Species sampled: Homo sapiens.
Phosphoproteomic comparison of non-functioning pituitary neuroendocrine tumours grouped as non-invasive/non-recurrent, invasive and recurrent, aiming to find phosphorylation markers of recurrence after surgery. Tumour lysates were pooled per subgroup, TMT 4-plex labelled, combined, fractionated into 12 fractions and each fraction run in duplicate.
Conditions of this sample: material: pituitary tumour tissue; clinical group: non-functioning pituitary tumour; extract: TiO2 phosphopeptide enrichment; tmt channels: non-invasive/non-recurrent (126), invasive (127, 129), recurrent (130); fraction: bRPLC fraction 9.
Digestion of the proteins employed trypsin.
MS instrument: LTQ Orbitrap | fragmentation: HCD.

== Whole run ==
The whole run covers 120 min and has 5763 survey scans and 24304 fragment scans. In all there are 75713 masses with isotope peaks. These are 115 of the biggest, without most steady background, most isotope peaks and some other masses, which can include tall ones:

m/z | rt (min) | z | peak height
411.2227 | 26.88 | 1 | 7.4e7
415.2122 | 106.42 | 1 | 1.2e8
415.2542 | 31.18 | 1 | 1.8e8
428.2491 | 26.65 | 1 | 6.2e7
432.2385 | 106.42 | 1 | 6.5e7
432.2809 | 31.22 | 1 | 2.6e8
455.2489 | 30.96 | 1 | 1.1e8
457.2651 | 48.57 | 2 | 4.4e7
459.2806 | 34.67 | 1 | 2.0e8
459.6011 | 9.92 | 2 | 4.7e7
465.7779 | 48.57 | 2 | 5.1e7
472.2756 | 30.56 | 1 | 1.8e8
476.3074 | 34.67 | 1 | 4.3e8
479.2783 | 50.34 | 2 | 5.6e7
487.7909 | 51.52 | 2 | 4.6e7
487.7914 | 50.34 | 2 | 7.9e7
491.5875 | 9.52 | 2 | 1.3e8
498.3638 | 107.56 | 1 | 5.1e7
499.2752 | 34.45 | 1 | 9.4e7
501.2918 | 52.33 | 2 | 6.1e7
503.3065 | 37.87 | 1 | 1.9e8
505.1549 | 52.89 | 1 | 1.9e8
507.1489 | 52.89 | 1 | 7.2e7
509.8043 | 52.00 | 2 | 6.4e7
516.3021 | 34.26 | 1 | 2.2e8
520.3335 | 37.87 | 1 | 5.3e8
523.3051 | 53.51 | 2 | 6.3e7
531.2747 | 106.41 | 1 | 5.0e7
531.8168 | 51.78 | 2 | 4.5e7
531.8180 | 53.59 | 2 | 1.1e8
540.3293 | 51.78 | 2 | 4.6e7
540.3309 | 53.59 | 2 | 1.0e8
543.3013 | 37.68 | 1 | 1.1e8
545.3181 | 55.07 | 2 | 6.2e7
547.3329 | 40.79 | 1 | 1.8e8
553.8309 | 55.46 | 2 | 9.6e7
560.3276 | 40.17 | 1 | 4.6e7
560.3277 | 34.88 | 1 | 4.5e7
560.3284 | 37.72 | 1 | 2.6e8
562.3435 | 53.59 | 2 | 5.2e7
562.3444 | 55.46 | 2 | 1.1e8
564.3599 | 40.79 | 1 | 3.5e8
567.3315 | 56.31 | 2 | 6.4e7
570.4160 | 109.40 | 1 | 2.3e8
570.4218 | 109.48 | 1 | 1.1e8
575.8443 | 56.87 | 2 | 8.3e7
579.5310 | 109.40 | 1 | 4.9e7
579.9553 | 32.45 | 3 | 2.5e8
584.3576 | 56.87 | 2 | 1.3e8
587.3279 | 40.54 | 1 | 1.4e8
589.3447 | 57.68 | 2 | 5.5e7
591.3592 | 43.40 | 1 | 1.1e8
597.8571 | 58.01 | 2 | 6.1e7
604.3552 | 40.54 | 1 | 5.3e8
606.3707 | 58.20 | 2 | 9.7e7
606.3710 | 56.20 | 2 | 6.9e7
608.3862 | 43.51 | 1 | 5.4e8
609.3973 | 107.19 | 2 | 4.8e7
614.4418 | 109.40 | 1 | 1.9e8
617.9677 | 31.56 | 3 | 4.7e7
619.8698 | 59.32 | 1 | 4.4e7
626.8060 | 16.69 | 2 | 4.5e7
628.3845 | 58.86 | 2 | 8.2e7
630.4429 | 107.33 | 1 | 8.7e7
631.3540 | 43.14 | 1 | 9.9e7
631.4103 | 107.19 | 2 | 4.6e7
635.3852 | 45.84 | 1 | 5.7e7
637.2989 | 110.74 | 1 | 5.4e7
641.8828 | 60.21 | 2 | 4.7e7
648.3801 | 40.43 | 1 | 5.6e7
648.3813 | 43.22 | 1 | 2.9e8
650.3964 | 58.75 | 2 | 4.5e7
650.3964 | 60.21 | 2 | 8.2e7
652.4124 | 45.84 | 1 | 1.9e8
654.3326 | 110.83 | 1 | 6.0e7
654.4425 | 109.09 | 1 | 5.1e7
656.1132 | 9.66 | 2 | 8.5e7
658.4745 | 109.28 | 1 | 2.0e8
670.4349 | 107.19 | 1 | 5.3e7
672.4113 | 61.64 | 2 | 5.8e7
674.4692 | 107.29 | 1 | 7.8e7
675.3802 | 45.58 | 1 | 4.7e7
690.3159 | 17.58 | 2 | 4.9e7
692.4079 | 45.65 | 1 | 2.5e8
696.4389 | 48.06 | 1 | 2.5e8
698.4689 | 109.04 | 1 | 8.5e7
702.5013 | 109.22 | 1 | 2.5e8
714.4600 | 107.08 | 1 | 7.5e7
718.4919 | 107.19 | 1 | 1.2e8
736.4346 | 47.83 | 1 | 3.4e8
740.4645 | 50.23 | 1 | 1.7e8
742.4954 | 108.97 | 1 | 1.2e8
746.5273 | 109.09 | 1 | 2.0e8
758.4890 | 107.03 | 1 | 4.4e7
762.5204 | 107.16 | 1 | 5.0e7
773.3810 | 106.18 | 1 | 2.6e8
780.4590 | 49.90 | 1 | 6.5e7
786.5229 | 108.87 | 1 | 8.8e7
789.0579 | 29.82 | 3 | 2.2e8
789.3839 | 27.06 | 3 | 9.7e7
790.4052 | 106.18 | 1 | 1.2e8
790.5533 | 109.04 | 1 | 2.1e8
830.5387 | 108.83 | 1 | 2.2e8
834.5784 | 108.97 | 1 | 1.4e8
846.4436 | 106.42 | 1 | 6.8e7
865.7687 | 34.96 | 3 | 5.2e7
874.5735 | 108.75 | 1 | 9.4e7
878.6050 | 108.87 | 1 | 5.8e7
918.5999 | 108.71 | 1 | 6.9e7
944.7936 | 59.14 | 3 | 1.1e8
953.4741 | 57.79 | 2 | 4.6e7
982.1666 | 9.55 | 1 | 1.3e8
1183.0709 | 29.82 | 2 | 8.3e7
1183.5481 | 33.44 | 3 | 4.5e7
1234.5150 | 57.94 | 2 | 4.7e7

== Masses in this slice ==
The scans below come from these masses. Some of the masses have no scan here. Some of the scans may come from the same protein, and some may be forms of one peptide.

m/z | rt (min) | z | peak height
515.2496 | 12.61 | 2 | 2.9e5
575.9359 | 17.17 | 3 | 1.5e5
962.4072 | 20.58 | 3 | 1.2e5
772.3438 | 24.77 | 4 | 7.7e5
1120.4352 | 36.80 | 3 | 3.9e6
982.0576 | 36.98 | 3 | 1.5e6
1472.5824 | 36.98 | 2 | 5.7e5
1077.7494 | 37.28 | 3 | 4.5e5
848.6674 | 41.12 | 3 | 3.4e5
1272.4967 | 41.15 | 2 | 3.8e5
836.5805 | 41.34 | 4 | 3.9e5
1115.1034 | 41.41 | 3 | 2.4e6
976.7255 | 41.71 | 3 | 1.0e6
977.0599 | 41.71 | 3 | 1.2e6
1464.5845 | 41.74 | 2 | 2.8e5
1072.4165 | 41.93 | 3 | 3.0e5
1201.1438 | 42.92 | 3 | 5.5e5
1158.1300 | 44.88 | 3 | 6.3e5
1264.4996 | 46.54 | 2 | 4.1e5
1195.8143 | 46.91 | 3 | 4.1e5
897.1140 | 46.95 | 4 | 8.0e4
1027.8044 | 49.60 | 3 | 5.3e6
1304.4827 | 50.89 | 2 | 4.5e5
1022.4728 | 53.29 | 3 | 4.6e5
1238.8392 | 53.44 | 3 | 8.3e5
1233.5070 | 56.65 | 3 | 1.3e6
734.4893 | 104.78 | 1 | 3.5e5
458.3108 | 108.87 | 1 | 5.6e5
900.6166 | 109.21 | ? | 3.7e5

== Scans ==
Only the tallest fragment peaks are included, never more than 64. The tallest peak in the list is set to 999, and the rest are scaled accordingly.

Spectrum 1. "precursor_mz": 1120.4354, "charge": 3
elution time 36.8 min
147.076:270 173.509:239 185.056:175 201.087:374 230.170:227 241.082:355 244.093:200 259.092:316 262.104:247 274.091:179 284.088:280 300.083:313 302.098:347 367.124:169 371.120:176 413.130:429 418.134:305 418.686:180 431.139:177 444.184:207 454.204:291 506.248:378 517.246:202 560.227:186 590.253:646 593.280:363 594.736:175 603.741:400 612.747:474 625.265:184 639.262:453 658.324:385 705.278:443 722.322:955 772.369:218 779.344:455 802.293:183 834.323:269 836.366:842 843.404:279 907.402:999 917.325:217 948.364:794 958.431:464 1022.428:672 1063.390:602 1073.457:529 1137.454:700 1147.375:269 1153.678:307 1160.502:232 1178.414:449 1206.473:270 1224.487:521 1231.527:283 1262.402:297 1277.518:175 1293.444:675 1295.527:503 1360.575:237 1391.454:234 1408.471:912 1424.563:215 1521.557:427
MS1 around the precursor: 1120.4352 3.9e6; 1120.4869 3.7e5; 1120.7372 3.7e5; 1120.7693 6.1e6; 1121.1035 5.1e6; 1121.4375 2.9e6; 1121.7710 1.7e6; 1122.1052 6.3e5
Fragment ions: y_1 +Q at 147.08; y_2 +D at 262.10; y_5 +RGD at 590.25; y_6 +D at 705.28; y_7 +E at 834.32; y_8 +N at 948.36; y_9 +D at 1063.39; y_10 +D at 1178.41; y_11 +D at 1293.44; y_12 +D at 1408.47; y_13 +L at 1521.56; b_2 +[TMT6plex]-M[Oxidation]E at 506.25; b_3 +S at 593.28; b_4 +E at 722.32; b_5 +G at 779.34; b_6 +G at 836.37; b_7 +A at 907.40; b_8 +D at 1022.43; b_9 +D at 1137.45; b_10 +S at 1224.49; b_11 +A at 1295.53; b_12 +E at 1424.56; y_2-H2O at 244.09; y_12-NH3 at 1391.45; b_4-CH4SO at 658.32; b_6-CH4SO at 772.37; b_7-CH4SO at 843.40; b_8-CH4SO at 958.43; b_9-CH4SO at 1073.46; b_10-H2O at 1206.47; b_11-CH4SO at 1231.53; b_11-H2O at 1277.52; b_12-CH4SO at 1360.58; int AE at 201.09; int EE-H2O at 241.08; int EE at 259.09; int ADD at 302.10; int EEGD at 431.14; int DRGD at 444.18; tag ion at 230.17
Sequence: [TMT6plex]-M[Oxidation]ESEGGADDSAEEGDLLDDDDNEDRGDDQ (99%)

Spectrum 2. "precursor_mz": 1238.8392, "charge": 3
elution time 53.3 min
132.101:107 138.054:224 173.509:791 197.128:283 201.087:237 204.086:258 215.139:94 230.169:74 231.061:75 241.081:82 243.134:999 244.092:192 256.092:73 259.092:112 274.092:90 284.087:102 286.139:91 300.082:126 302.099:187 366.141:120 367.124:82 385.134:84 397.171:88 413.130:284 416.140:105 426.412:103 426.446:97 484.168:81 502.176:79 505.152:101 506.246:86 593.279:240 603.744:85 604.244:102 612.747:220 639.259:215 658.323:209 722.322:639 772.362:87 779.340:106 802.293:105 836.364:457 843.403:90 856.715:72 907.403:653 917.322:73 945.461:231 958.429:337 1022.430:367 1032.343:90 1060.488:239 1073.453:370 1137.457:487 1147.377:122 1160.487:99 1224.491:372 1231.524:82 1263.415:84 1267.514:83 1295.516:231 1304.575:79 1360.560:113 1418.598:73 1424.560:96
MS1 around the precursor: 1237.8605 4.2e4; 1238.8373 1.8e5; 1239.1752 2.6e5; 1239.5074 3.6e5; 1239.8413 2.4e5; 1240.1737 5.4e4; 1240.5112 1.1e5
Against scan 1, this peptide measures about 355.21 Da heavier. The peaks in common include scan 1's b_5, b_6, b_7, b_8, b_9, b_10, b_11 and b_12. Moved by the same mass: that scan's y_5 to 945.46 (y_8 here), y_6 to 1060.49 (y_9 here), y_9 to 1418.60 (y_12 here).
Fragment ions: y_1 +L at 132.10; y_8 at 945.46; y_9 +D at 1060.49; y_12 +DNE at 1418.60; b_2 +[TMT6plex]-M[Oxidation]E at 506.25; b_3 +S at 593.28; b_4 +E at 722.32; b_5 +G at 779.34; b_6 +G at 836.36; b_7 +A at 907.40; b_8 +D at 1022.43; b_9 +D at 1137.46; b_10 +S at 1224.49; b_11 +A at 1295.52; b_12 +E at 1424.56; y_2-H2O at 243.13; b_4-CH4SO at 658.32; b_6-CH4SO at 772.36; b_7-CH4SO at 843.40; b_8-CH4SO at 958.43; b_9-CH4SO at 1073.45; b_10-CH4SO at 1160.49; b_11-CH4SO at 1231.52; b_12-CH4SO at 1360.56; int AE at 201.09; int DD at 231.06; int EE-H2O at 241.08; int NE at 244.09; int EE at 259.09; int GDL at 286.14; int ADD at 302.10; int GDDQ at 416.14; tag ion at 230.17
Sequence: [TMT6plex]-M[Oxidation]ESEGGADDSAEEGDLLDDDDNEDRGDDQLEL (90%)

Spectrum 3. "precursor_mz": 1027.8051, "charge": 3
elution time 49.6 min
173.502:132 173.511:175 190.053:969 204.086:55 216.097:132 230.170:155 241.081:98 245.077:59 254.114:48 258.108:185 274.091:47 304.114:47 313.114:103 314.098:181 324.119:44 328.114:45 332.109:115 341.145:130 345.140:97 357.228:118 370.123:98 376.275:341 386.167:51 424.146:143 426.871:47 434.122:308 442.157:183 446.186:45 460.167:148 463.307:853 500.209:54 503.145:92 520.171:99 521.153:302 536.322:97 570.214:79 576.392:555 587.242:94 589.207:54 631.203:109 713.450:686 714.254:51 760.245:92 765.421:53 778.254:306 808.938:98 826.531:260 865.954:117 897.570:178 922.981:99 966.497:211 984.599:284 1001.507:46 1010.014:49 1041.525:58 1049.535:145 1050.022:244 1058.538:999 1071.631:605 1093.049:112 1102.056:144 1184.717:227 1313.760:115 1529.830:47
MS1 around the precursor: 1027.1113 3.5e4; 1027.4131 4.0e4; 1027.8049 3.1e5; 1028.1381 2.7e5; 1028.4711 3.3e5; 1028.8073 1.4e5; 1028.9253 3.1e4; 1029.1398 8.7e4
Fragment ions: y_1 +K[TMT6plex] at 376.28; y_2 +S at 463.31; y_3 +L at 576.39; y_4 +H at 713.45; y_4^2+ at 357.23; y_5 +L at 826.53; y_6 +A at 897.57; y_7 +S at 984.60; y_8 +S at 1071.63; y_8^2+ at 536.32; y_9 +L at 1184.72; y_10 +E at 1313.76; y_12 +SE at 1529.83; y_12^2+ at 765.42; y_13^2+ +S at 808.94; y_14^2+ +N at 865.95; y_15^2+ +N at 922.98; y_16^2+ +S at 966.50; y_17^2+ +S at 1010.01; y_18^2+ +P at 1058.54; y_19^2+ +S at 1102.06; b_1 +[Acetyl]-M[Oxidation] at 190.05; b_3 +ED at 434.12; b_4 +S at 521.15; b_6 +QE at 778.25; y_17-NH3^2+ at 1001.51; y_18-H2O^2+ at 1049.54; y_18-NH3^2+ at 1050.02; y_19-H2O^2+ at 1093.05; b_3-CH4SO at 370.12; b_4-H2O at 503.15; b_5-H2O at 631.20; b_6-CH4SO at 714.25; b_6-H2O at 760.25; int SQ at 216.10; int ED at 245.08; int QE at 258.11; int SSE at 304.11; int EDS-H2O at 314.10; int EDS at 332.11; int SQE at 345.14; int PSSN at 386.17; int SQET at 446.19; int EDSQ at 460.17; int PSSNN at 500.21; int PSSNNS at 587.24; tag ion at 230.17
Sequence: [Acetyl]-M[Oxidation]EDSQETSPSSNNSSEELSSALHLSK[TMT6plex] (99%)

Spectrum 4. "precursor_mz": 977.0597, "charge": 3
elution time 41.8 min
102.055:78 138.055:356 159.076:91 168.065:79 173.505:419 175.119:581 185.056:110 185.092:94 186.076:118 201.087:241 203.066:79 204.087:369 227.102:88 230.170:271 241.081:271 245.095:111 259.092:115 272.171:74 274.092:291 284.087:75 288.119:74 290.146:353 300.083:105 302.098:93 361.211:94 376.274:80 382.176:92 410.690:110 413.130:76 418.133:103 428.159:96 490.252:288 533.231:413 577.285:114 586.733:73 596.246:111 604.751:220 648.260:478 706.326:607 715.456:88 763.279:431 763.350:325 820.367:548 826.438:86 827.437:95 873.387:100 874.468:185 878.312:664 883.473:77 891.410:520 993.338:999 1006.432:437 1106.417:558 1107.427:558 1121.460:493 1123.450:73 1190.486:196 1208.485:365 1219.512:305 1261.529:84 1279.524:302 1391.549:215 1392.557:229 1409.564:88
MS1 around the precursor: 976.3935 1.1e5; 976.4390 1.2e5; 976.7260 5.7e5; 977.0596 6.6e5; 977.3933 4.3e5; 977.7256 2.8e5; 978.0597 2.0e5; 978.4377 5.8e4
Fragment ions: y_1 +R at 175.12; y_2 +D at 290.15; y_4 +NE at 533.23; y_5 +D at 648.26; y_6 +D at 763.28; y_7 +D at 878.31; y_8 +D at 993.34; y_9 +L at 1106.42; y_10 +L at 1219.51; y_12 +GD at 1391.55; b_1 +[TMT6plex]-M at 361.21; b_2 +E at 490.25; b_3 +S at 577.29; b_4 +E at 706.33; b_5 +G at 763.35; b_6 +G at 820.37; b_7 +A at 891.41; b_8 +D at 1006.43; b_9 +D at 1121.46; b_10 +S at 1208.49; b_11 +A at 1279.52; b_7-H2O at 873.39; b_10-H2O at 1190.49; b_11-H2O at 1261.53; int SA at 159.08; int DS-H2O at 185.06; int AE at 201.09; int DS at 203.07; int EE-H2O at 241.08; int EE at 259.09; int SAE at 288.12; int ADD at 302.10; E immonium at 102.06; tag ion at 230.17; y_9 isotope at 1107.43; y_12 isotope at 1392.56
Sequence: [TMT6plex]-MESEGGADDSAEEGDLLDDDDNEDR isolated at M+1 (99%)

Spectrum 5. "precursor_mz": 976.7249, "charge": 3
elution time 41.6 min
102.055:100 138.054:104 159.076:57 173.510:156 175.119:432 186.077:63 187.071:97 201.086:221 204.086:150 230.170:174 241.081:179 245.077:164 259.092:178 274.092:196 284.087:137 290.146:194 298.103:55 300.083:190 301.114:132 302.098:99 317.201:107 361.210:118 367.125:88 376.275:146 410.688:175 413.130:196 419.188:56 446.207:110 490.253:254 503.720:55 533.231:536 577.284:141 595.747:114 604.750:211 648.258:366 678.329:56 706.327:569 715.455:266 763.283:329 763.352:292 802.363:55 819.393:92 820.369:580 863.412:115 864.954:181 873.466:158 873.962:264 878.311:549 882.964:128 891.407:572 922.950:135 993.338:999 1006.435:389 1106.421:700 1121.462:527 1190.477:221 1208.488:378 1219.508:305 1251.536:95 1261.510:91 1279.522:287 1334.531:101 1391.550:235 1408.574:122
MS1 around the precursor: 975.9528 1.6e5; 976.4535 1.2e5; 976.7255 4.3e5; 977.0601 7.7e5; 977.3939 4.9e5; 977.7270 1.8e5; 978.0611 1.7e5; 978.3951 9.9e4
Fragment ions: y_1 +R at 175.12; y_2 +D at 290.15; y_3 +E at 419.19; y_4 +N at 533.23; y_5 +D at 648.26; y_6 +D at 763.28; y_7 +D at 878.31; y_8 +D at 993.34; y_9 +L at 1106.42; y_10 +L at 1219.51; y_11 +D at 1334.53; y_12 +G at 1391.55; b_1 +[TMT6plex]-M at 361.21; b_2 +E at 490.25; b_3 +S at 577.28; b_4 +E at 706.33; b_5 +G at 763.35; b_6 +G at 820.37; b_7 +A at 891.41; b_8 +D at 1006.44; b_9 +D at 1121.46; b_10 +S at 1208.49; b_11 +A at 1279.52; b_12 +E at 1408.57; b_6-H2O at 802.36; b_10-H2O at 1190.48; b_11-H2O at 1261.51; a_4 at 678.33; a_7 at 863.41; a_11 at 1251.54; int SA at 159.08; int EG at 187.07; int AE at 201.09; int EE-H2O at 241.08; int ED at 245.08; int EE at 259.09; int GGAD at 301.11; int ADD at 302.10; E immonium at 102.06; tag ion at 230.17
Sequence: [TMT6plex]-MESEGGADDSAEEGDLLDDDDNEDR (99%)

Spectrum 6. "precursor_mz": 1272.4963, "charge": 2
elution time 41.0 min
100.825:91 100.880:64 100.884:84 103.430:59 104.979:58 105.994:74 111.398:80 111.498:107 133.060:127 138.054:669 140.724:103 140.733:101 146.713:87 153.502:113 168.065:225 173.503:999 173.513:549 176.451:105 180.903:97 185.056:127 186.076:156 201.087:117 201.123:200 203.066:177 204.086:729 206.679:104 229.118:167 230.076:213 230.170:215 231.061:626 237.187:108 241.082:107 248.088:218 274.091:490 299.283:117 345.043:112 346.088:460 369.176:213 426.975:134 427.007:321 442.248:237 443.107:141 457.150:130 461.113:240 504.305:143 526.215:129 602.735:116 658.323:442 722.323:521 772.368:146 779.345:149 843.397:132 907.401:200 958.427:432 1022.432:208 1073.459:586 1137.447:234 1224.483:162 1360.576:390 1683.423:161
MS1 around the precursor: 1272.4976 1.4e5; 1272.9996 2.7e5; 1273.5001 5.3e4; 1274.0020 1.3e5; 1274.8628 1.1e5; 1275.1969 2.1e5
Against scan 1, this peptide measures about 815.31 Da lighter. Shared peaks include scan 1's b_4, b_5, b_7, b_8, b_9 and b_10. Shifted by that mass: that scan's y_8 to 133.06 (y_1 here), y_9 to 248.09 (y_2 here).
Fragment ions: y_1 +N at 133.06; y_2 +D at 248.09; b_4 at 722.32; b_5 +G at 779.35; b_7 +GA at 907.40; b_8 +D at 1022.43; b_9 +D at 1137.45; b_10 +S at 1224.48; y_2-H2O at 230.08; y_2-NH3 at 231.06; y_3-NH3 at 346.09; y_4-NH3 at 461.11; b_2-CH4SO at 442.25; b_4-CH4SO at 658.32; b_6-CH4SO at 772.37; b_8-CH4SO at 958.43; b_9-CH4SO at 1073.46; b_12-CH4SO at 1360.58; tag ion at 230.17
Sequence: [TMT6plex]-M[Oxidation]ESEGGADDSAEEGDLLDDDDN (90%)

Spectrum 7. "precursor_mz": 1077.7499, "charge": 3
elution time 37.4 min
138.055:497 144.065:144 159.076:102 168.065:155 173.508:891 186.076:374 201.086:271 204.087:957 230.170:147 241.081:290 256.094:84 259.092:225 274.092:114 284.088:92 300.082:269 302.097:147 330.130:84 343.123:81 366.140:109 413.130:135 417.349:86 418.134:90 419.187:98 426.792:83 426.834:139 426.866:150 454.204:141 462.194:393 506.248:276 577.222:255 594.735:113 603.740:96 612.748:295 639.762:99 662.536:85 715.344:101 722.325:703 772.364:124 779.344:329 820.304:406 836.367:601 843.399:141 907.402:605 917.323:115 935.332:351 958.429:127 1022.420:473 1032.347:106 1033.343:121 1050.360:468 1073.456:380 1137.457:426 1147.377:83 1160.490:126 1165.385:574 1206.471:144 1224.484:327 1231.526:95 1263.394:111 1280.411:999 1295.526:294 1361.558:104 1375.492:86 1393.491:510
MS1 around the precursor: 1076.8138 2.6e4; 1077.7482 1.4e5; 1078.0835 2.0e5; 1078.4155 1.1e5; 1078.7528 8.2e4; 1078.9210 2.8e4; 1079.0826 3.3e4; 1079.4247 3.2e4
Relative to scan 1, this peptide measures about 128.06 Da lighter. Recurring here: scan 1's b_4, b_5, b_6, b_7, b_8, b_9, b_10 and b_11. Moved by the same mass: scan 1's y_5 to 462.19 (y_4 here), y_6 to 577.22 (y_5 here), y_8 to 820.30 (y_7 here), y_9 to 935.33 (y_8 here), y_10 to 1050.36 (y_9 here).
Fragment ions: y_4 at 462.19; y_5 +D at 577.22; y_7 +NE at 820.30; y_8 +D at 935.33; y_9 +D at 1050.36; y_10 +D at 1165.39; y_11 +D at 1280.41; y_12 +L at 1393.49; b_2 +[TMT6plex]-M[Oxidation]E at 506.25; b_4 +SE at 722.33; b_5 +G at 779.34; b_6 +G at 836.37; b_7 +A at 907.40; b_8 +D at 1022.42; b_9 +D at 1137.46; b_10 +S at 1224.48; b_11 +A at 1295.53; y_8-H2O at 917.32; y_9-H2O at 1032.35; y_10-H2O at 1147.38; y_11-NH3 at 1263.39; y_12-H2O at 1375.49; b_5-CH4SO at 715.34; b_6-CH4SO at 772.36; b_7-CH4SO at 843.40; b_8-CH4SO at 958.43; b_9-CH4SO at 1073.46; b_10-CH4SO at 1160.49; b_10-H2O at 1206.47; b_11-CH4SO at 1231.53; int SA at 159.08; int AE at 201.09; int EE-H2O at 241.08; int EE at 259.09; int ADD at 302.10; int AEE at 330.13; tag ion at 230.17; y_9-H2O isotope at 1033.34
Sequence: [TMT6plex]-M[Oxidation]ESEGGADDSAEEGDLLDDDDNEDRGDD (99%)

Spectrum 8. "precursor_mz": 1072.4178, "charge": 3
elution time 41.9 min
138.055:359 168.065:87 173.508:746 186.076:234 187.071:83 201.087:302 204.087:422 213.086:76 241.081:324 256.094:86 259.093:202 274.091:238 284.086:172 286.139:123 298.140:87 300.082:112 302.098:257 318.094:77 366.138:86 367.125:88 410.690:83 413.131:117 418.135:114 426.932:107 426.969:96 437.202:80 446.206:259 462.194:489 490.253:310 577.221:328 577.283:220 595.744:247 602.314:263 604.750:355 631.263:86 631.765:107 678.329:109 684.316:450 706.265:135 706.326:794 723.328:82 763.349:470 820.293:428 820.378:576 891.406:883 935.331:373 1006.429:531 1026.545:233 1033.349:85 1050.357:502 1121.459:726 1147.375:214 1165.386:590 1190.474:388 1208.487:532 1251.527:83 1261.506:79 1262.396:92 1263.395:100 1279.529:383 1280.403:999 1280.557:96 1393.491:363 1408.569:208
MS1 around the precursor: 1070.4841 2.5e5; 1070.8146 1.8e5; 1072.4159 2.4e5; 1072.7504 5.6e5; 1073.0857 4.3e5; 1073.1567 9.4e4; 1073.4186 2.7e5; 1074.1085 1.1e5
Against scan 7, the neutral mass is about 16.00 Da lighter. Recurring here: scan 7's y_4, y_5, y_8, y_9, y_10, y_11 and y_12. Shifted by that mass: that scan's b_2 to 490.25, b_4 to 706.33, b_5 to 763.35, b_7 to 891.41, b_8 to 1006.43.
Fragment ions: y_4 at 462.19; y_5 +D at 577.22; y_6 +E at 706.27; y_8 +DN at 935.33; y_9 +D at 1050.36; y_10 +D at 1165.39; y_11 +D at 1280.40; y_12 +L at 1393.49; b_2 +[TMT6plex]-ME at 490.25; b_3 +S at 577.28; b_4 +E at 706.33; b_5 +G at 763.35; b_7 +GA at 891.41; b_8 +D at 1006.43; b_9 +D at 1121.46; b_10 +S at 1208.49; b_11 +A at 1279.53; b_12 +E at 1408.57; y_10-H2O at 1147.38; y_11-H2O at 1262.40; y_11-NH3 at 1263.40; b_10-H2O at 1190.47; b_11-H2O at 1261.51; a_4 at 678.33; a_11 at 1251.53; int EG at 187.07; int AE at 201.09; int EE-H2O at 241.08; int EE at 259.09; int GDL at 286.14; int DDS-H2O at 300.08; int ADD at 302.10; int DDS at 318.09
Sequence: [TMT6plex]-MESEGGADDSAEEGDLLDDDDNEDRGDD (99%)

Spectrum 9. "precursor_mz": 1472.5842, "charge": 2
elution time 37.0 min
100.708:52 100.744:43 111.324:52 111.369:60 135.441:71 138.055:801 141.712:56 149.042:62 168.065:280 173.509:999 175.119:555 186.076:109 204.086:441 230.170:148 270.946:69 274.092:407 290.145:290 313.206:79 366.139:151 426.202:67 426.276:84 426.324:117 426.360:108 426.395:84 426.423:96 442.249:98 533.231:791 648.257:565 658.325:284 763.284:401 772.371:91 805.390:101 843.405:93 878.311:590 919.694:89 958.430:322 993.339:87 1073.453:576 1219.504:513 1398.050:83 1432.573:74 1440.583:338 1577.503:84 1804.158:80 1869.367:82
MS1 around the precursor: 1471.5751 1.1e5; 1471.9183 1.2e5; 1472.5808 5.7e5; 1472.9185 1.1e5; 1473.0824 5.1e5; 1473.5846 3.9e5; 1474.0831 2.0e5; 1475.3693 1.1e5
Compared with scan 5, this peptide measures about 16.00 Da heavier. Recurring here: scan 5's y_1, y_2, y_4, y_5, y_6, y_7, y_8 and y_10.
Fragment ions: y_1 +R at 175.12; y_2 +D at 290.15; y_4 +NE at 533.23; y_5 +D at 648.26; y_6 +D at 763.28; y_7 +D at 878.31; y_8 +D at 993.34; y_10 +LL at 1219.50; b_2-CH4SO at 442.25; b_4-CH4SO at 658.33; b_6-CH4SO at 772.37; b_7-CH4SO at 843.41; b_8-CH4SO at 958.43; b_9-CH4SO at 1073.45; p-CH4SO^2+ at 1440.58; tag ion at 230.17
Sequence: [TMT6plex]-M[Oxidation]ESEGGADDSAEEGDLLDDDDNEDR (90%)

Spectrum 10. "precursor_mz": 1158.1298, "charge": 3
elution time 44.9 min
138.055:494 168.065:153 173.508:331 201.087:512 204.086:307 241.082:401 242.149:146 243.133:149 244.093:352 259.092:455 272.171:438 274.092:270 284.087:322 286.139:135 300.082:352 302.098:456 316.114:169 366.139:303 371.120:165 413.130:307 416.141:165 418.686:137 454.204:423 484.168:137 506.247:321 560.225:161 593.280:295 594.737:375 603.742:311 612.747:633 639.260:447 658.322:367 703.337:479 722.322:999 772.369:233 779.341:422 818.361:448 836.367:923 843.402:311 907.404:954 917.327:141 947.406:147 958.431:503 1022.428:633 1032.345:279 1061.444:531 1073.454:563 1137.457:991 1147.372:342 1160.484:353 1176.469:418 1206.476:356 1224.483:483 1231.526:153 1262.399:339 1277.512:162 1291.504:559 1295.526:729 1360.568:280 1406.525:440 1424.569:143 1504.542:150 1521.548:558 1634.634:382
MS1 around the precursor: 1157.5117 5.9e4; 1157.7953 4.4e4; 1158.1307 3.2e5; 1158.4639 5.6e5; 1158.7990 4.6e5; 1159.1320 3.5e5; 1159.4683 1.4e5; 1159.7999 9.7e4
Against scan 1, this peptide measures about 113.08 Da heavier. The peaks in common include that scan's b_5, b_6, b_7, b_8, b_9, b_10, b_11 and b_12. Shifted by that mass: scan 1's y_5 to 703.34 (y_6 here), y_6 to 818.36 (y_7 here), y_7 to 947.41 (y_8 here), y_8 to 1061.44 (y_9 here), y_9 to 1176.47 (y_10 here).
Fragment ions: y_6 at 703.34; y_7 +D at 818.36; y_8 +E at 947.41; y_9 +N at 1061.44; y_10 +D at 1176.47; y_11 +D at 1291.50; y_12 +D at 1406.53; y_13 +D at 1521.55; y_14 +L at 1634.63; b_2 +[TMT6plex]-M[Oxidation]E at 506.25; b_3 +S at 593.28; b_4 +E at 722.32; b_5 +G at 779.34; b_6 +G at 836.37; b_7 +A at 907.40; b_8 +D at 1022.43; b_9 +D at 1137.46; b_10 +S at 1224.48; b_11 +A at 1295.53; b_12 +E at 1424.57; y_2-H2O at 242.15; y_2-NH3 at 243.13; y_13-NH3 at 1504.54; b_4-CH4SO at 658.32; b_6-CH4SO at 772.37; b_7-CH4SO at 843.40; b_8-CH4SO at 958.43; b_9-CH4SO at 1073.45; b_10-CH4SO at 1160.48; b_10-H2O at 1206.48; b_11-CH4SO at 1231.53; b_11-H2O at 1277.51; b_12-CH4SO at 1360.57; int AE at 201.09; int EE-H2O at 241.08; int NE at 244.09; int EE at 259.09; int GDL at 286.14; int ADD at 302.10; int EEG at 316.11; int GDDQ at 416.14
Sequence: [TMT6plex]-M[Oxidation]ESEGGADDSAEEGDLLDDDDNEDRGDDQL (99%)

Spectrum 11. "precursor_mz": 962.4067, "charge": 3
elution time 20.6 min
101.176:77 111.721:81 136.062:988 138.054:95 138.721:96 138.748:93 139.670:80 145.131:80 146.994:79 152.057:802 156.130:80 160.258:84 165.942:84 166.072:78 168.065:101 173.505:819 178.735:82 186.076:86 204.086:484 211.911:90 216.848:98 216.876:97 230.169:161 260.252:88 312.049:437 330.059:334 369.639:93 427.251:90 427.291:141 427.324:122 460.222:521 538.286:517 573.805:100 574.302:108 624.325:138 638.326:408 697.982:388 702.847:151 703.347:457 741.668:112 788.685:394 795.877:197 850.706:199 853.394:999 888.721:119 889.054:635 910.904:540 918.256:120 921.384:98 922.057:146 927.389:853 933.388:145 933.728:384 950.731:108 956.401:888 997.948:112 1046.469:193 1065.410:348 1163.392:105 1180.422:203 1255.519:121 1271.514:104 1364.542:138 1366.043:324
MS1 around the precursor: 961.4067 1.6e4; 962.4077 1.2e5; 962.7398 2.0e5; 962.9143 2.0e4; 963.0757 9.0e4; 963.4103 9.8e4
Fragment ions: y_10 at 1065.41; y_11 +D at 1180.42; b_2 +[TMT6plex]-DD at 460.22; b_5^2+ +EK[TMT6plex]E at 538.29; b_6^2+ +A at 573.81; b_7^2+ +E at 638.33; b_8^2+ +E at 702.85; b_10^2+ +GE at 795.88; b_11^2+ +D at 853.39; b_12^2+ +D at 910.90; b_14^2+ +RD at 1046.47; p-H2O^3+ at 956.40; tag ion at 230.17; b_6^2+ isotope at 574.30
Sequence: [TMT6plex]-DDEK[TMT6plex]EAEEGEDDRDSANGEDDS (90%)

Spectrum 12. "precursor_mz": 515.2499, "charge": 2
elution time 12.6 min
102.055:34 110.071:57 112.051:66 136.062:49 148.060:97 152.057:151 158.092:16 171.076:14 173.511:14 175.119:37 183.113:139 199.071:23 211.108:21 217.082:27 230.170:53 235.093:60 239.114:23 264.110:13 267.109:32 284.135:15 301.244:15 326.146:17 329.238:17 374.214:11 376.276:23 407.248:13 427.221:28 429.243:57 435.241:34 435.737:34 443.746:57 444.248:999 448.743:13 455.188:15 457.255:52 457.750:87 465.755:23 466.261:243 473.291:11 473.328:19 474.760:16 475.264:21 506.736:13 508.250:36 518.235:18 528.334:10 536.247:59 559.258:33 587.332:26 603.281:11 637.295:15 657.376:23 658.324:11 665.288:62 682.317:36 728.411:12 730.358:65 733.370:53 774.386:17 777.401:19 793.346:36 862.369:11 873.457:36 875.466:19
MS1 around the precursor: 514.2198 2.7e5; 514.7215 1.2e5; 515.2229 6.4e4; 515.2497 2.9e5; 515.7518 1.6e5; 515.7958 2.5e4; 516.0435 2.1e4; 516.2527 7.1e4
Fragment ions: y_1 +R at 175.12; b_1 +[TMT6plex]-V at 329.24; b_3 +SG at 473.29; b_4 +N at 587.33; y_1-NH3 at 158.09; y_6-H3PO4 at 603.28; a_1 at 301.24; p-H3PO4^2+ at 466.26; p-NH3^2+ at 506.74; tag ion at 230.17
Sequence: [TMT6plex]-VSGNTS[Phospho]R (60%); [TMT6plex]-VSGNT[Phospho]SR (30%)
The site of the modification is ambiguous.

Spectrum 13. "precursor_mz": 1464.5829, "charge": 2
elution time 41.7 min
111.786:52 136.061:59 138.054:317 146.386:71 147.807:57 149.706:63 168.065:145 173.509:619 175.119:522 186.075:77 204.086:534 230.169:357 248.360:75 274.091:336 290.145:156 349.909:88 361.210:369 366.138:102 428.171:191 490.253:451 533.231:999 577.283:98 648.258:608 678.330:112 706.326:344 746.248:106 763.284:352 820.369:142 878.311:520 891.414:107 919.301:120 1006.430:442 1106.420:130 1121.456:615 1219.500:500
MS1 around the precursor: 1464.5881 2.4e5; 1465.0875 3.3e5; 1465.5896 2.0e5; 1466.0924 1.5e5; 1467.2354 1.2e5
The same neutral mass as scan 5, in a different charge state and at about the same time. Recurring here: that scan's y_1, y_2, y_4, y_5, y_6, y_7, y_9 and y_10.
Fragment ions: y_1 +R at 175.12; y_2 +D at 290.15; y_4 +NE at 533.23; y_5 +D at 648.26; y_6 +D at 763.28; y_7 +D at 878.31; y_9 +LD at 1106.42; y_10 +L at 1219.50; b_1 +[TMT6plex]-M at 361.21; b_2 +E at 490.25; b_3 +S at 577.28; b_4 +E at 706.33; b_6 +GG at 820.37; b_7 +A at 891.41; b_8 +D at 1006.43; b_9 +D at 1121.46; a_4 at 678.33; tag ion at 230.17
Sequence: [TMT6plex]-MESEGGADDSAEEGDLLDDDDNEDR (99%)

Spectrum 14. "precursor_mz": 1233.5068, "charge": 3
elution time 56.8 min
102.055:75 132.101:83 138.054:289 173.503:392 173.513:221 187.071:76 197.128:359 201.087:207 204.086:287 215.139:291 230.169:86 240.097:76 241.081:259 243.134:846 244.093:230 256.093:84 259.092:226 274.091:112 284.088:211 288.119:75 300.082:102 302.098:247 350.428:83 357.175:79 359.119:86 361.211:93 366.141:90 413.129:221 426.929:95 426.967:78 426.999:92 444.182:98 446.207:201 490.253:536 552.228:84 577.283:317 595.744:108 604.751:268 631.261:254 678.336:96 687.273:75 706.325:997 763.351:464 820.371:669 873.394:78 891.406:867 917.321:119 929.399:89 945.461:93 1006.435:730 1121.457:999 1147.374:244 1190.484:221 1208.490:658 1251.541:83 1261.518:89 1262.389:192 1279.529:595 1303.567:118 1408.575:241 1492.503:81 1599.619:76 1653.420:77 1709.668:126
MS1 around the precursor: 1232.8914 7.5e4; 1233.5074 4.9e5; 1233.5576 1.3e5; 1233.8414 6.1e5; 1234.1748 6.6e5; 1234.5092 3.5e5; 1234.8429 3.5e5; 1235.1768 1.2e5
Relative to scan 2, this peptide measures about 16.00 Da lighter. The peaks in common include scan 2's y_1 and y_8. Moved by the same mass: that scan's b_2 to 490.25, b_3 to 577.28, b_4 to 706.33, b_5 to 763.35, b_6 to 820.37.
Fragment ions: y_1 +L at 132.10; y_8 at 945.46; y_11 +NED at 1303.57; b_1 +[TMT6plex]-M at 361.21; b_2 +E at 490.25; b_3 +S at 577.28; b_4 +E at 706.33; b_5 +G at 763.35; b_6 +G at 820.37; b_7 +A at 891.41; b_8 +D at 1006.44; b_9 +D at 1121.46; b_10 +S at 1208.49; b_11 +A at 1279.53; b_12 +E at 1408.58; b_15 +EGD at 1709.67; y_2-H2O at 243.13; b_7-H2O at 873.39; b_10-H2O at 1190.48; b_11-H2O at 1261.52; a_4 at 678.34; a_11 at 1251.54; int EG at 187.07; int AE at 201.09; int EE-H2O at 241.08; int NE at 244.09; int EE at 259.09; int SAE at 288.12; int ADD at 302.10; int DQL at 357.18; int DNE at 359.12; int DRGD at 444.18; E immonium at 102.06; tag ion at 230.17
Sequence: [TMT6plex]-MESEGGADDSAEEGDLLDDDDNEDRGDDQLEL (99%)

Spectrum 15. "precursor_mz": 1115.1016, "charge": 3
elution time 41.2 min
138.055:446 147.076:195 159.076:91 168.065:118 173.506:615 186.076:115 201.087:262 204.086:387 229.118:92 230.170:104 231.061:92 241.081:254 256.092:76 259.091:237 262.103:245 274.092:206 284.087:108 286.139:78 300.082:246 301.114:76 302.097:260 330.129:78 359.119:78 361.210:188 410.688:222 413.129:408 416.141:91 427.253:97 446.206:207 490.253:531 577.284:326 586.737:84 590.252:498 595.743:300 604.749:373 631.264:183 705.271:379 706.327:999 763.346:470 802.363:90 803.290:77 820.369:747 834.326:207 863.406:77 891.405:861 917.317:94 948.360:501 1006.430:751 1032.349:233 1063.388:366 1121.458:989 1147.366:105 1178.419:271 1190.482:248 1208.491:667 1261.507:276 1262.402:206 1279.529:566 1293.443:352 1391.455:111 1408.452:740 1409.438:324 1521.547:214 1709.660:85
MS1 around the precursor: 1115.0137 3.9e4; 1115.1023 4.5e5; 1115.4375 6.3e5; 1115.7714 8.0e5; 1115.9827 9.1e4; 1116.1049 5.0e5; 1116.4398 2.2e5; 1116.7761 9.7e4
Against scan 1, the neutral mass is about 16.00 Da lighter. Shared peaks include scan 1's y_5, y_6, y_7, y_8, y_9, y_10, y_11 and y_13. Moved by the same mass: that scan's b_2 to 490.25, b_3 to 577.28, b_4 to 706.33, b_5 to 763.35, b_6 to 820.37.
Fragment ions: y_1 +Q at 147.08; y_2 +D at 262.10; y_5 +RGD at 590.25; y_6 +D at 705.27; y_7 +E at 834.33; y_8 +N at 948.36; y_9 +D at 1063.39; y_10 +D at 1178.42; y_11 +D at 1293.44; y_13 +LD at 1521.55; b_1 +[TMT6plex]-M at 361.21; b_2 +E at 490.25; b_3 +S at 577.28; b_4 +E at 706.33; b_5 +G at 763.35; b_6 +G at 820.37; b_7 +A at 891.41; b_8 +D at 1006.43; b_9 +D at 1121.46; b_10 +S at 1208.49; b_11 +A at 1279.53; b_15 at 1709.66; y_3-H2O at 359.12; y_4-H2O at 416.14; y_12-NH3 at 1391.46; b_6-H2O at 802.36; b_10-H2O at 1190.48; b_11-H2O at 1261.51; a_7 at 863.41; int SA at 159.08; int AE at 201.09; int DL at 229.12; int DD at 231.06; int EE-H2O at 241.08; int EE at 259.09; int GDL at 286.14; int GGAD at 301.11; int ADD at 302.10; int AEE at 330.13; tag ion at 230.17
Sequence: [TMT6plex]-MESEGGADDSAEEGDLLDDDDNEDRGDDQ (99%)

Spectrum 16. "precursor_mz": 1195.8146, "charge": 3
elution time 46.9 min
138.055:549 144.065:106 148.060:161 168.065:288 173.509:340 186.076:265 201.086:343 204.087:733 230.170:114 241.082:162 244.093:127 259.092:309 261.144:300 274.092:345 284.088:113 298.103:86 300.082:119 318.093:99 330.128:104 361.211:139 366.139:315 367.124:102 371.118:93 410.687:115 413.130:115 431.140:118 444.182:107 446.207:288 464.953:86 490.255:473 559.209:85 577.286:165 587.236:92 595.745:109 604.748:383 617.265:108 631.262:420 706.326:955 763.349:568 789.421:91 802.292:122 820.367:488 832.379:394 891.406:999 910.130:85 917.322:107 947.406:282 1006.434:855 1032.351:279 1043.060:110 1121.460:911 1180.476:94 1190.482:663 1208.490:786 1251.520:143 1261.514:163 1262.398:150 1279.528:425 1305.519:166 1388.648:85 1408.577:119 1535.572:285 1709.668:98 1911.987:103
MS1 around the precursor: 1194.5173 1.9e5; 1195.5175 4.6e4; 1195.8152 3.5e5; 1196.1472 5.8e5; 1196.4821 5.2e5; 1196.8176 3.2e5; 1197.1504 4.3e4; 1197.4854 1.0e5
Compared with scan 14, this peptide measures about 113.08 Da lighter. The peaks in common include that scan's b_6, b_7, b_8, b_9, b_10, b_11, b_12 and b_15. Shifted by that mass: that scan's y_8 to 832.38 (y_7 here), y_11 to 1190.48 (y_10 here).
Fragment ions: y_1 +E at 148.06; y_2 +L at 261.14; y_7 at 832.38; y_8 +D at 947.41; y_10 +NE at 1190.48; y_10^2+ at 595.75; y_11 +D at 1305.52; y_13 +DD at 1535.57; b_1 +[TMT6plex]-M at 361.21; b_2 +E at 490.26; b_3 +S at 577.29; b_4 +E at 706.33; b_5 +G at 763.35; b_6 +G at 820.37; b_7 +A at 891.41; b_8 +D at 1006.43; b_9 +D at 1121.46; b_10 +S at 1208.49; b_11 +A at 1279.53; b_12 +E at 1408.58; b_15 +EGD at 1709.67; y_10-NH3^2+ at 587.24; y_21-H2O^2+ at 1180.48; b_11-H2O at 1261.51; int AE at 201.09; int EE-H2O at 241.08; int NE at 244.09; int EE at 259.09; int DDS-H2O at 300.08; int DDS at 318.09; int AEE at 330.13; int EEGD at 431.14; int DRGD at 444.18; tag ion at 230.17
Sequence: [TMT6plex]-MESEGGADDSAEEGDLLDDDDNEDRGDDQLE (99%)

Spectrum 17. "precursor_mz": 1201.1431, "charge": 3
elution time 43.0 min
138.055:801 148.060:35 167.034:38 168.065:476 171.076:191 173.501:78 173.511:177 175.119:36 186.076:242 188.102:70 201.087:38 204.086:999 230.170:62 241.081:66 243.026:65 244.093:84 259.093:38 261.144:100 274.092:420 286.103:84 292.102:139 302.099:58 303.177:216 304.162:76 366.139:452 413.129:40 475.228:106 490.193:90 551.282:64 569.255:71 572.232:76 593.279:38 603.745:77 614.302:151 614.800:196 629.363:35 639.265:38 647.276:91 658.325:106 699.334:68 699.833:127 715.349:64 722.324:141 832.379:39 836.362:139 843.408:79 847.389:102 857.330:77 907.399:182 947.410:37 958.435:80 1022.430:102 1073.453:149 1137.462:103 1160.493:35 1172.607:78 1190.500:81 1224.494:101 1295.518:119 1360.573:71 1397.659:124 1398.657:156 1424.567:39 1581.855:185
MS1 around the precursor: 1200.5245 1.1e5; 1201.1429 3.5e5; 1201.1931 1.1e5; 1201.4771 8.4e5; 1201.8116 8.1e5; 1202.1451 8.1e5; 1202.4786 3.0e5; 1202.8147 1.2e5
Against scan 16, the neutral mass is about 15.99 Da heavier. Shared peaks include scan 16's y_1, y_2, y_7, y_8 and y_10. Shifted by that mass: scan 16's b_3 to 593.28, b_4 to 722.32, b_6 to 836.36, b_7 to 907.40, b_8 to 1022.43.
Fragment ions: y_1 +E at 148.06; y_2 +L at 261.14; y_7 at 832.38; y_8 +D at 947.41; y_10 +NE at 1190.50; b_3 +[TMT6plex]-M[Oxidation]ES at 593.28; b_4 +E at 722.32; b_6 +GG at 836.36; b_7 +A at 907.40; b_8 +D at 1022.43; b_9 +D at 1137.46; b_10 +S at 1224.49; b_11 +A at 1295.52; b_12 +E at 1424.57; b_4-CH4SO at 658.33; b_5-CH4SO at 715.35; b_7-CH4SO at 843.41; b_8-CH4SO at 958.44; b_9-CH4SO at 1073.45; b_10-CH4SO at 1160.49; b_12-CH4SO at 1360.57; tag ion at 230.17
Sequence: [TMT6plex]-M[Oxidation]ESEGGADDSAEEGDLLDDDDNEDRGDDQLE (90%)

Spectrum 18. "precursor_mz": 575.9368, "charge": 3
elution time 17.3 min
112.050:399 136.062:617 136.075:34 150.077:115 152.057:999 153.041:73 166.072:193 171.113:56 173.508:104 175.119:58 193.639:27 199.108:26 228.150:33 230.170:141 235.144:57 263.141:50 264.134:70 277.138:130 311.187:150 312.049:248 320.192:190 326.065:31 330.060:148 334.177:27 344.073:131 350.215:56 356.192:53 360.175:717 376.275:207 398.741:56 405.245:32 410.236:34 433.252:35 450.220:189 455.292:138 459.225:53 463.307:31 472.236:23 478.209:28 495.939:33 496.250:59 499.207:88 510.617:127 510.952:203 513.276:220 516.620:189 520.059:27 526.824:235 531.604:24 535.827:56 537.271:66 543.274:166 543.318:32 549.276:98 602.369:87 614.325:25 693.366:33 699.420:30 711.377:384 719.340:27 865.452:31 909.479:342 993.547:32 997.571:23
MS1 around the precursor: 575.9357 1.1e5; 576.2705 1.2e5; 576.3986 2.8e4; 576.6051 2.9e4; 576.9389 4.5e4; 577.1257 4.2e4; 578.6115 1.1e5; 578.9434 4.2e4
Fragment ions: y_1 +R at 175.12; y_5 at 513.28; y_6 +T at 614.33; y_7 +P at 711.38; y_7^2+ at 356.19; y_9 +PT at 909.48; b_1^2+ +[TMT6plex]-R at 193.64; b_2^2+ +S[Phospho] at 277.14; y_5-NH3 at 496.25; y_7-H2O at 693.37; b_2-H3PO4 at 455.29; b_2-H3PO4^2+ at 228.15; b_4-H3PO4 at 719.34; b_4-H3PO4^2+ at 360.18; b_6-H3PO4^2+ at 459.23; b_6-H2O^2+ at 499.21; p-H3PO4^3+ at 543.27; tag ion at 230.17
Sequence: [TMT6plex]-RS[Phospho]PS[Phospho]PTPTPGPSR (99%)

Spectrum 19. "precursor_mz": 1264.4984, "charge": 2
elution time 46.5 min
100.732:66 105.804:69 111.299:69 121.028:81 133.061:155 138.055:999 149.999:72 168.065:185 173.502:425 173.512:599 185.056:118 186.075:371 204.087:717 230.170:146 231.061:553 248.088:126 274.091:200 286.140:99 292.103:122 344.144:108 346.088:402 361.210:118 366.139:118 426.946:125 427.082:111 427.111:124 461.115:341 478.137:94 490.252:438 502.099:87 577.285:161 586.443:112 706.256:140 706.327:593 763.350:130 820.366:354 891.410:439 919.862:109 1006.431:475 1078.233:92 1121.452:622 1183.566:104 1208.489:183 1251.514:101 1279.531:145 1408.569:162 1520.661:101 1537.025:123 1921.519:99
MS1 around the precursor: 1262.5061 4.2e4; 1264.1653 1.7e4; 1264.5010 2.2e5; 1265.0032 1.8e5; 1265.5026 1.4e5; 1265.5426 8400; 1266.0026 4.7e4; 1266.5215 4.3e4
Against scan 6, this peptide measures about 16.00 Da lighter. Recurring here: scan 6's y_1 and y_2. Moved by the same mass: scan 6's b_4 to 706.33, b_5 to 763.35, b_7 to 891.41, b_8 to 1006.43, b_9 to 1121.45.
Fragment ions: y_1 +N at 133.06; y_2 +D at 248.09; y_4 +DD at 478.14; y_6 +LD at 706.26; b_1 +[TMT6plex]-M at 361.21; b_2 +E at 490.25; b_3 +S at 577.29; b_4 +E at 706.33; b_5 +G at 763.35; b_6 +G at 820.37; b_7 +A at 891.41; b_8 +D at 1006.43; b_9 +D at 1121.45; b_10 +S at 1208.49; b_11 +A at 1279.53; b_12 +E at 1408.57; y_2-NH3 at 231.06; y_3-NH3 at 346.09; y_4-NH3 at 461.12; int GDL at 286.14; int LDD at 344.14; tag ion at 230.17
Sequence: [TMT6plex]-MESEGGADDSAEEGDLLDDDDN (99%)

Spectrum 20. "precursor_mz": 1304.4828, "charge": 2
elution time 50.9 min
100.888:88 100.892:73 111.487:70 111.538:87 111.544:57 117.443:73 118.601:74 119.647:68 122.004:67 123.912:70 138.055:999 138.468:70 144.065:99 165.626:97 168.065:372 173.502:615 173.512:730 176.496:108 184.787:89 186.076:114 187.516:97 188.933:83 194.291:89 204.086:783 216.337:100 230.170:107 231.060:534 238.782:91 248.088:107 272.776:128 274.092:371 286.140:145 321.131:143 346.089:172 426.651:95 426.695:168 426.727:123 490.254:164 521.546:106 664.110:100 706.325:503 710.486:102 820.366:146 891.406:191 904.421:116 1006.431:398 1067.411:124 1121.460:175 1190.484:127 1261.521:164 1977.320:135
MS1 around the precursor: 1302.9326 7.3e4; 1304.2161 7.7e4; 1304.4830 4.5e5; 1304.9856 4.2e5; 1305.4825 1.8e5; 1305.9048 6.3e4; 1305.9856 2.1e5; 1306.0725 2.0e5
Against scan 19, the neutral mass is about 79.97 Da heavier. Recurring here: that scan's b_2, b_4, b_6, b_7, b_8, b_9 and y_2.
Fragment ions: y_2 +DN at 248.09; b_2 +[TMT6plex]-ME at 490.25; b_4 +SE at 706.33; b_6 +GG at 820.37; b_7 +A at 891.41; b_8 +D at 1006.43; b_9 +D at 1121.46; y_2-NH3 at 231.06; y_3-NH3 at 346.09; b_10-H3PO4 at 1190.48; b_11-H3PO4 at 1261.52; int GDL at 286.14; tag ion at 230.17
Sequence: [TMT6plex]-MESEGGADDS[Phospho]AEEGDLLDDDDN (90%)

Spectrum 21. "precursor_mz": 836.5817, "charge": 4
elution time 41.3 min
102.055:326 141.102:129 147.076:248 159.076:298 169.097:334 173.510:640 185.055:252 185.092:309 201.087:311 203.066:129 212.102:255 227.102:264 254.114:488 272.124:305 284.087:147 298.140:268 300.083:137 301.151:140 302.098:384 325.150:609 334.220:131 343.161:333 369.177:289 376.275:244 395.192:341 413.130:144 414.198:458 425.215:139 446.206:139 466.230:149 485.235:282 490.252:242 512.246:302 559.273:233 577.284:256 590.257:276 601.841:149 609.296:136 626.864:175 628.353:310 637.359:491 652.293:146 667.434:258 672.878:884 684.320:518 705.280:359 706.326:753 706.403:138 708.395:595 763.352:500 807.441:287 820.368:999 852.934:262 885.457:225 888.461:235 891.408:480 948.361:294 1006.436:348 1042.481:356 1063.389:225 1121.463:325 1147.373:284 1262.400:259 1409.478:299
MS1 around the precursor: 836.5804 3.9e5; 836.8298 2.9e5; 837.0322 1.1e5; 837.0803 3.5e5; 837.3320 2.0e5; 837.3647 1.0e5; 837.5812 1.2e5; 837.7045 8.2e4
The same neutral mass as scan 15, at another charge and at about the same time. Shared peaks include scan 15's b_7, b_8, b_9, y_1, y_5, y_6, y_8 and y_9.
Fragment ions: y_1 +Q at 147.08; y_5 at 590.26; y_6 +D at 705.28; y_8 +NE at 948.36; y_9 +D at 1063.39; b_2 +[TMT6plex]-ME at 490.25; b_3 +S at 577.28; b_4 +E at 706.33; b_5 +G at 763.35; b_6 +G at 820.37; b_7 +A at 891.41; b_8 +D at 1006.44; b_9 +D at 1121.46; b_3-H2O at 559.27; int ADD at 302.10; E immonium at 102.06
Sequence: [TMT6plex]-MESEGGADDSAEEGDLLDDDDNEDRGDDQ (90%)

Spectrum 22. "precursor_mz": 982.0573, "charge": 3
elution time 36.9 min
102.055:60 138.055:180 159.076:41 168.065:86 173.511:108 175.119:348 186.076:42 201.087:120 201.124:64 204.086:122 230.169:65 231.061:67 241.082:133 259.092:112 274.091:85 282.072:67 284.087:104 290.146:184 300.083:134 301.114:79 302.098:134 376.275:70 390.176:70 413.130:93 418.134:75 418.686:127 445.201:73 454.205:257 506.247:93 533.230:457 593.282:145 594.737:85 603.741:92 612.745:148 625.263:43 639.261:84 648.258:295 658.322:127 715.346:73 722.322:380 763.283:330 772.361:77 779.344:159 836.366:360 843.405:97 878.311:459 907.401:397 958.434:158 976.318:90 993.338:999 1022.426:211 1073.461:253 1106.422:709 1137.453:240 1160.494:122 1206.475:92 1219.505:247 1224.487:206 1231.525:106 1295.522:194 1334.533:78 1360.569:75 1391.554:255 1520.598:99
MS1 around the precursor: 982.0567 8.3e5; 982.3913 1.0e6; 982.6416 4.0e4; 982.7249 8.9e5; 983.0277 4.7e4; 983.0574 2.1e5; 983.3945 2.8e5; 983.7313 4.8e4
Same neutral mass as scan 9, in a different charge state and at about the same time. Recurring here: that scan's y_1, y_2, y_4, y_5, y_6, y_7, y_8 and y_10.
Fragment ions: y_1 +R at 175.12; y_2 +D at 290.15; y_4 +NE at 533.23; y_5 +D at 648.26; y_6 +D at 763.28; y_7 +D at 878.31; y_8 +D at 993.34; y_9 +L at 1106.42; y_10 +L at 1219.51; y_11 +D at 1334.53; y_12 +G at 1391.55; y_13 +E at 1520.60; b_2 +[TMT6plex]-M[Oxidation]E at 506.25; b_3 +S at 593.28; b_4 +E at 722.32; b_5 +G at 779.34; b_6 +G at 836.37; b_7 +A at 907.40; b_8 +D at 1022.43; b_9 +D at 1137.45; b_10 +S at 1224.49; b_11 +A at 1295.52; y_8-NH3 at 976.32; b_4-CH4SO at 658.32; b_5-CH4SO at 715.35; b_6-CH4SO at 772.36; b_7-CH4SO at 843.41; b_8-CH4SO at 958.43; b_9-CH4SO at 1073.46; b_10-CH4SO at 1160.49; b_10-H2O at 1206.48; b_11-CH4SO at 1231.53; b_12-CH4SO at 1360.57; int SA at 159.08; int AE at 201.09; int DD at 231.06; int EE-H2O at 241.08; int EE at 259.09; int GGAD at 301.11; int ADD at 302.10; E immonium at 102.06; tag ion at 230.17
Sequence: [TMT6plex]-M[Oxidation]ESEGGADDSAEEGDLLDDDDNEDR (99%)

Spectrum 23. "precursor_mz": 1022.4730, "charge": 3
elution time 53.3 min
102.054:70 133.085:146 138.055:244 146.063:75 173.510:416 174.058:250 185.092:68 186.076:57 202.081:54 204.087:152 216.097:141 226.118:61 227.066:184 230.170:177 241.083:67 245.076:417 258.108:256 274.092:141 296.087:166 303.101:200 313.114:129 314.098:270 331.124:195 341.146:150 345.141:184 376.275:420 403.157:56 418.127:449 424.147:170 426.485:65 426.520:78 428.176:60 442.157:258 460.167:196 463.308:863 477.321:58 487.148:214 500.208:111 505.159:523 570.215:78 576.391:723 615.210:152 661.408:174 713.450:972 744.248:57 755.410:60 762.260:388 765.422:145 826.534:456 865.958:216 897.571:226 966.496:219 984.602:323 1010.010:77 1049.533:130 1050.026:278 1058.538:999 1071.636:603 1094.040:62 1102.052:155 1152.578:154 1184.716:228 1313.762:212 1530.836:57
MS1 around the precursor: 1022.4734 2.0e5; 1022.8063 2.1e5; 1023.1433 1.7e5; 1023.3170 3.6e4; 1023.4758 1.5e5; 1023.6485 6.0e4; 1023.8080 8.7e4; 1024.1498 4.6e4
Compared with scan 3, the neutral mass is about 16.00 Da lighter. Recurring here: that scan's y_9, y_10, y_12^2+, y_14^2+, y_16^2+, y_17^2+, y_18^2+ and y_19^2+. Moved by the same mass: that scan's b_1 to 174.06, b_3 to 418.13, b_4 to 505.16, b_6 to 762.26.
Fragment ions: y_1 +K[TMT6plex] at 376.28; y_2 +S at 463.31; y_3 +L at 576.39; y_4 +H at 713.45; y_5 +L at 826.53; y_6 +A at 897.57; y_7 +S at 984.60; y_8 +S at 1071.64; y_9 +L at 1184.72; y_10 +E at 1313.76; y_12^2+ +SE at 765.42; y_14^2+ +NS at 865.96; y_16^2+ +SN at 966.50; y_17^2+ +S at 1010.01; y_18^2+ +P at 1058.54; y_19^2+ +S at 1102.05; y_20^2+ +T at 1152.58; b_1 +[Acetyl]-M at 174.06; b_2 +E at 303.10; b_3 +D at 418.13; b_4 +S at 505.16; b_6 +QE at 762.26; y_18-H2O^2+ at 1049.53; y_18-NH3^2+ at 1050.03; b_4-H2O at 487.15; b_5-H2O at 615.21; b_6-H2O at 744.25; a_1 at 146.06; int SP at 185.09; int SN at 202.08; int SQ at 216.10; int ED-H2O at 227.07; int ED at 245.08; int QE at 258.11; int DSQ-H2O at 313.11; int DSQ at 331.12; int SQE at 345.14; int SSNN at 403.16; int EDSQ at 460.17; int PSSNN at 500.21; E immonium at 102.05; tag ion at 230.17
Sequence: [Acetyl]-MEDSQETSPSSNNSSEELSSALHLSK[TMT6plex] (99%)

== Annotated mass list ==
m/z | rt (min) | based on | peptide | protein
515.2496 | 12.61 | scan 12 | [TMT6plex]-VSGNTS[Phospho]R (site uncertain) | HNRNPC
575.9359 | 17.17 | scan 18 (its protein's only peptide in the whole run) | [TMT6plex]-RS[Phospho]PS[Phospho]PTPTPGPSR | CENPA (rests on one peptide)
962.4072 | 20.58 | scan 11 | [TMT6plex]-DDEK[TMT6plex]EAEEGEDDRDSANGEDDS | HNRNPC
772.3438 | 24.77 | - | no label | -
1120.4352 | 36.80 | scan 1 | [TMT6plex]-M[Oxidation]ESEGGADDSAEEGDLLDDDDNEDRGDDQ | HNRNPC
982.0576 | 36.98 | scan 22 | [TMT6plex]-M[Oxidation]ESEGGADDSAEEGDLLDDDDNEDR | HNRNPC
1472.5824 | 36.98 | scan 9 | [TMT6plex]-M[Oxidation]ESEGGADDSAEEGDLLDDDDNEDR | HNRNPC
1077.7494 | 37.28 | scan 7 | [TMT6plex]-M[Oxidation]ESEGGADDSAEEGDLLDDDDNEDRGDD | HNRNPC
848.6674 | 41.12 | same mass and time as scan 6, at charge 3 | [TMT6plex]-M[Oxidation]ESEGGADDSAEEGDLLDDDDN | HNRNPC
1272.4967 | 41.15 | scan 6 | [TMT6plex]-M[Oxidation]ESEGGADDSAEEGDLLDDDDN | HNRNPC
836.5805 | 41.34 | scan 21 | [TMT6plex]-MESEGGADDSAEEGDLLDDDDNEDRGDDQ | HNRNPC
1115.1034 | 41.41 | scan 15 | [TMT6plex]-MESEGGADDSAEEGDLLDDDDNEDRGDDQ | HNRNPC
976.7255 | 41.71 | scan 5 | [TMT6plex]-MESEGGADDSAEEGDLLDDDDNEDR | HNRNPC
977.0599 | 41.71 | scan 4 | [TMT6plex]-MESEGGADDSAEEGDLLDDDDNEDR isolated at M+1 | HNRNPC
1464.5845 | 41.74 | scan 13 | [TMT6plex]-MESEGGADDSAEEGDLLDDDDNEDR | HNRNPC
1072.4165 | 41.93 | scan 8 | [TMT6plex]-MESEGGADDSAEEGDLLDDDDNEDRGDD | HNRNPC
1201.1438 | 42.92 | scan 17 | [TMT6plex]-M[Oxidation]ESEGGADDSAEEGDLLDDDDNEDRGDDQLE | HNRNPC
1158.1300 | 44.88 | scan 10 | [TMT6plex]-M[Oxidation]ESEGGADDSAEEGDLLDDDDNEDRGDDQL | HNRNPC
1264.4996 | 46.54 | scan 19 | [TMT6plex]-MESEGGADDSAEEGDLLDDDDN | HNRNPC
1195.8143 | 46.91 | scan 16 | [TMT6plex]-MESEGGADDSAEEGDLLDDDDNEDRGDDQLE | HNRNPC
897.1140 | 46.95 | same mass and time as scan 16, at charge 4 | [TMT6plex]-MESEGGADDSAEEGDLLDDDDNEDRGDDQLE | HNRNPC
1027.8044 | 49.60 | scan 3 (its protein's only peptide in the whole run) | [Acetyl]-M[Oxidation]EDSQETSPSSNNSSEELSSALHLSK[TMT6plex] | NECAB1 (rests on one peptide)
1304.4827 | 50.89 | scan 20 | [TMT6plex]-MESEGGADDS[Phospho]AEEGDLLDDDDN | HNRNPC
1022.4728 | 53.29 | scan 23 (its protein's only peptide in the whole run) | [Acetyl]-MEDSQETSPSSNNSSEELSSALHLSK[TMT6plex] | NECAB1 (rests on one peptide)
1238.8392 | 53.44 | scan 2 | [TMT6plex]-M[Oxidation]ESEGGADDSAEEGDLLDDDDNEDRGDDQLEL | HNRNPC
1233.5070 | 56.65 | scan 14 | [TMT6plex]-MESEGGADDSAEEGDLLDDDDNEDRGDDQLEL | HNRNPC
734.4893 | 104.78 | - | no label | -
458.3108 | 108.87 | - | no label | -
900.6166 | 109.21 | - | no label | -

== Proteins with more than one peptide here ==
- Scans 1, 2, 4, 5, 6, 7, 8, 9, 10, 11, 12, 13, 14, 15, 16, 17, 19, 20, 21 and 22: 9 peptides of Heterogeneous nuclear ribonucleoproteins C1/C2 (HNRNPC, P07910). These scans cover residues 161-167, 251-282 and 285-306 of its 306 residues.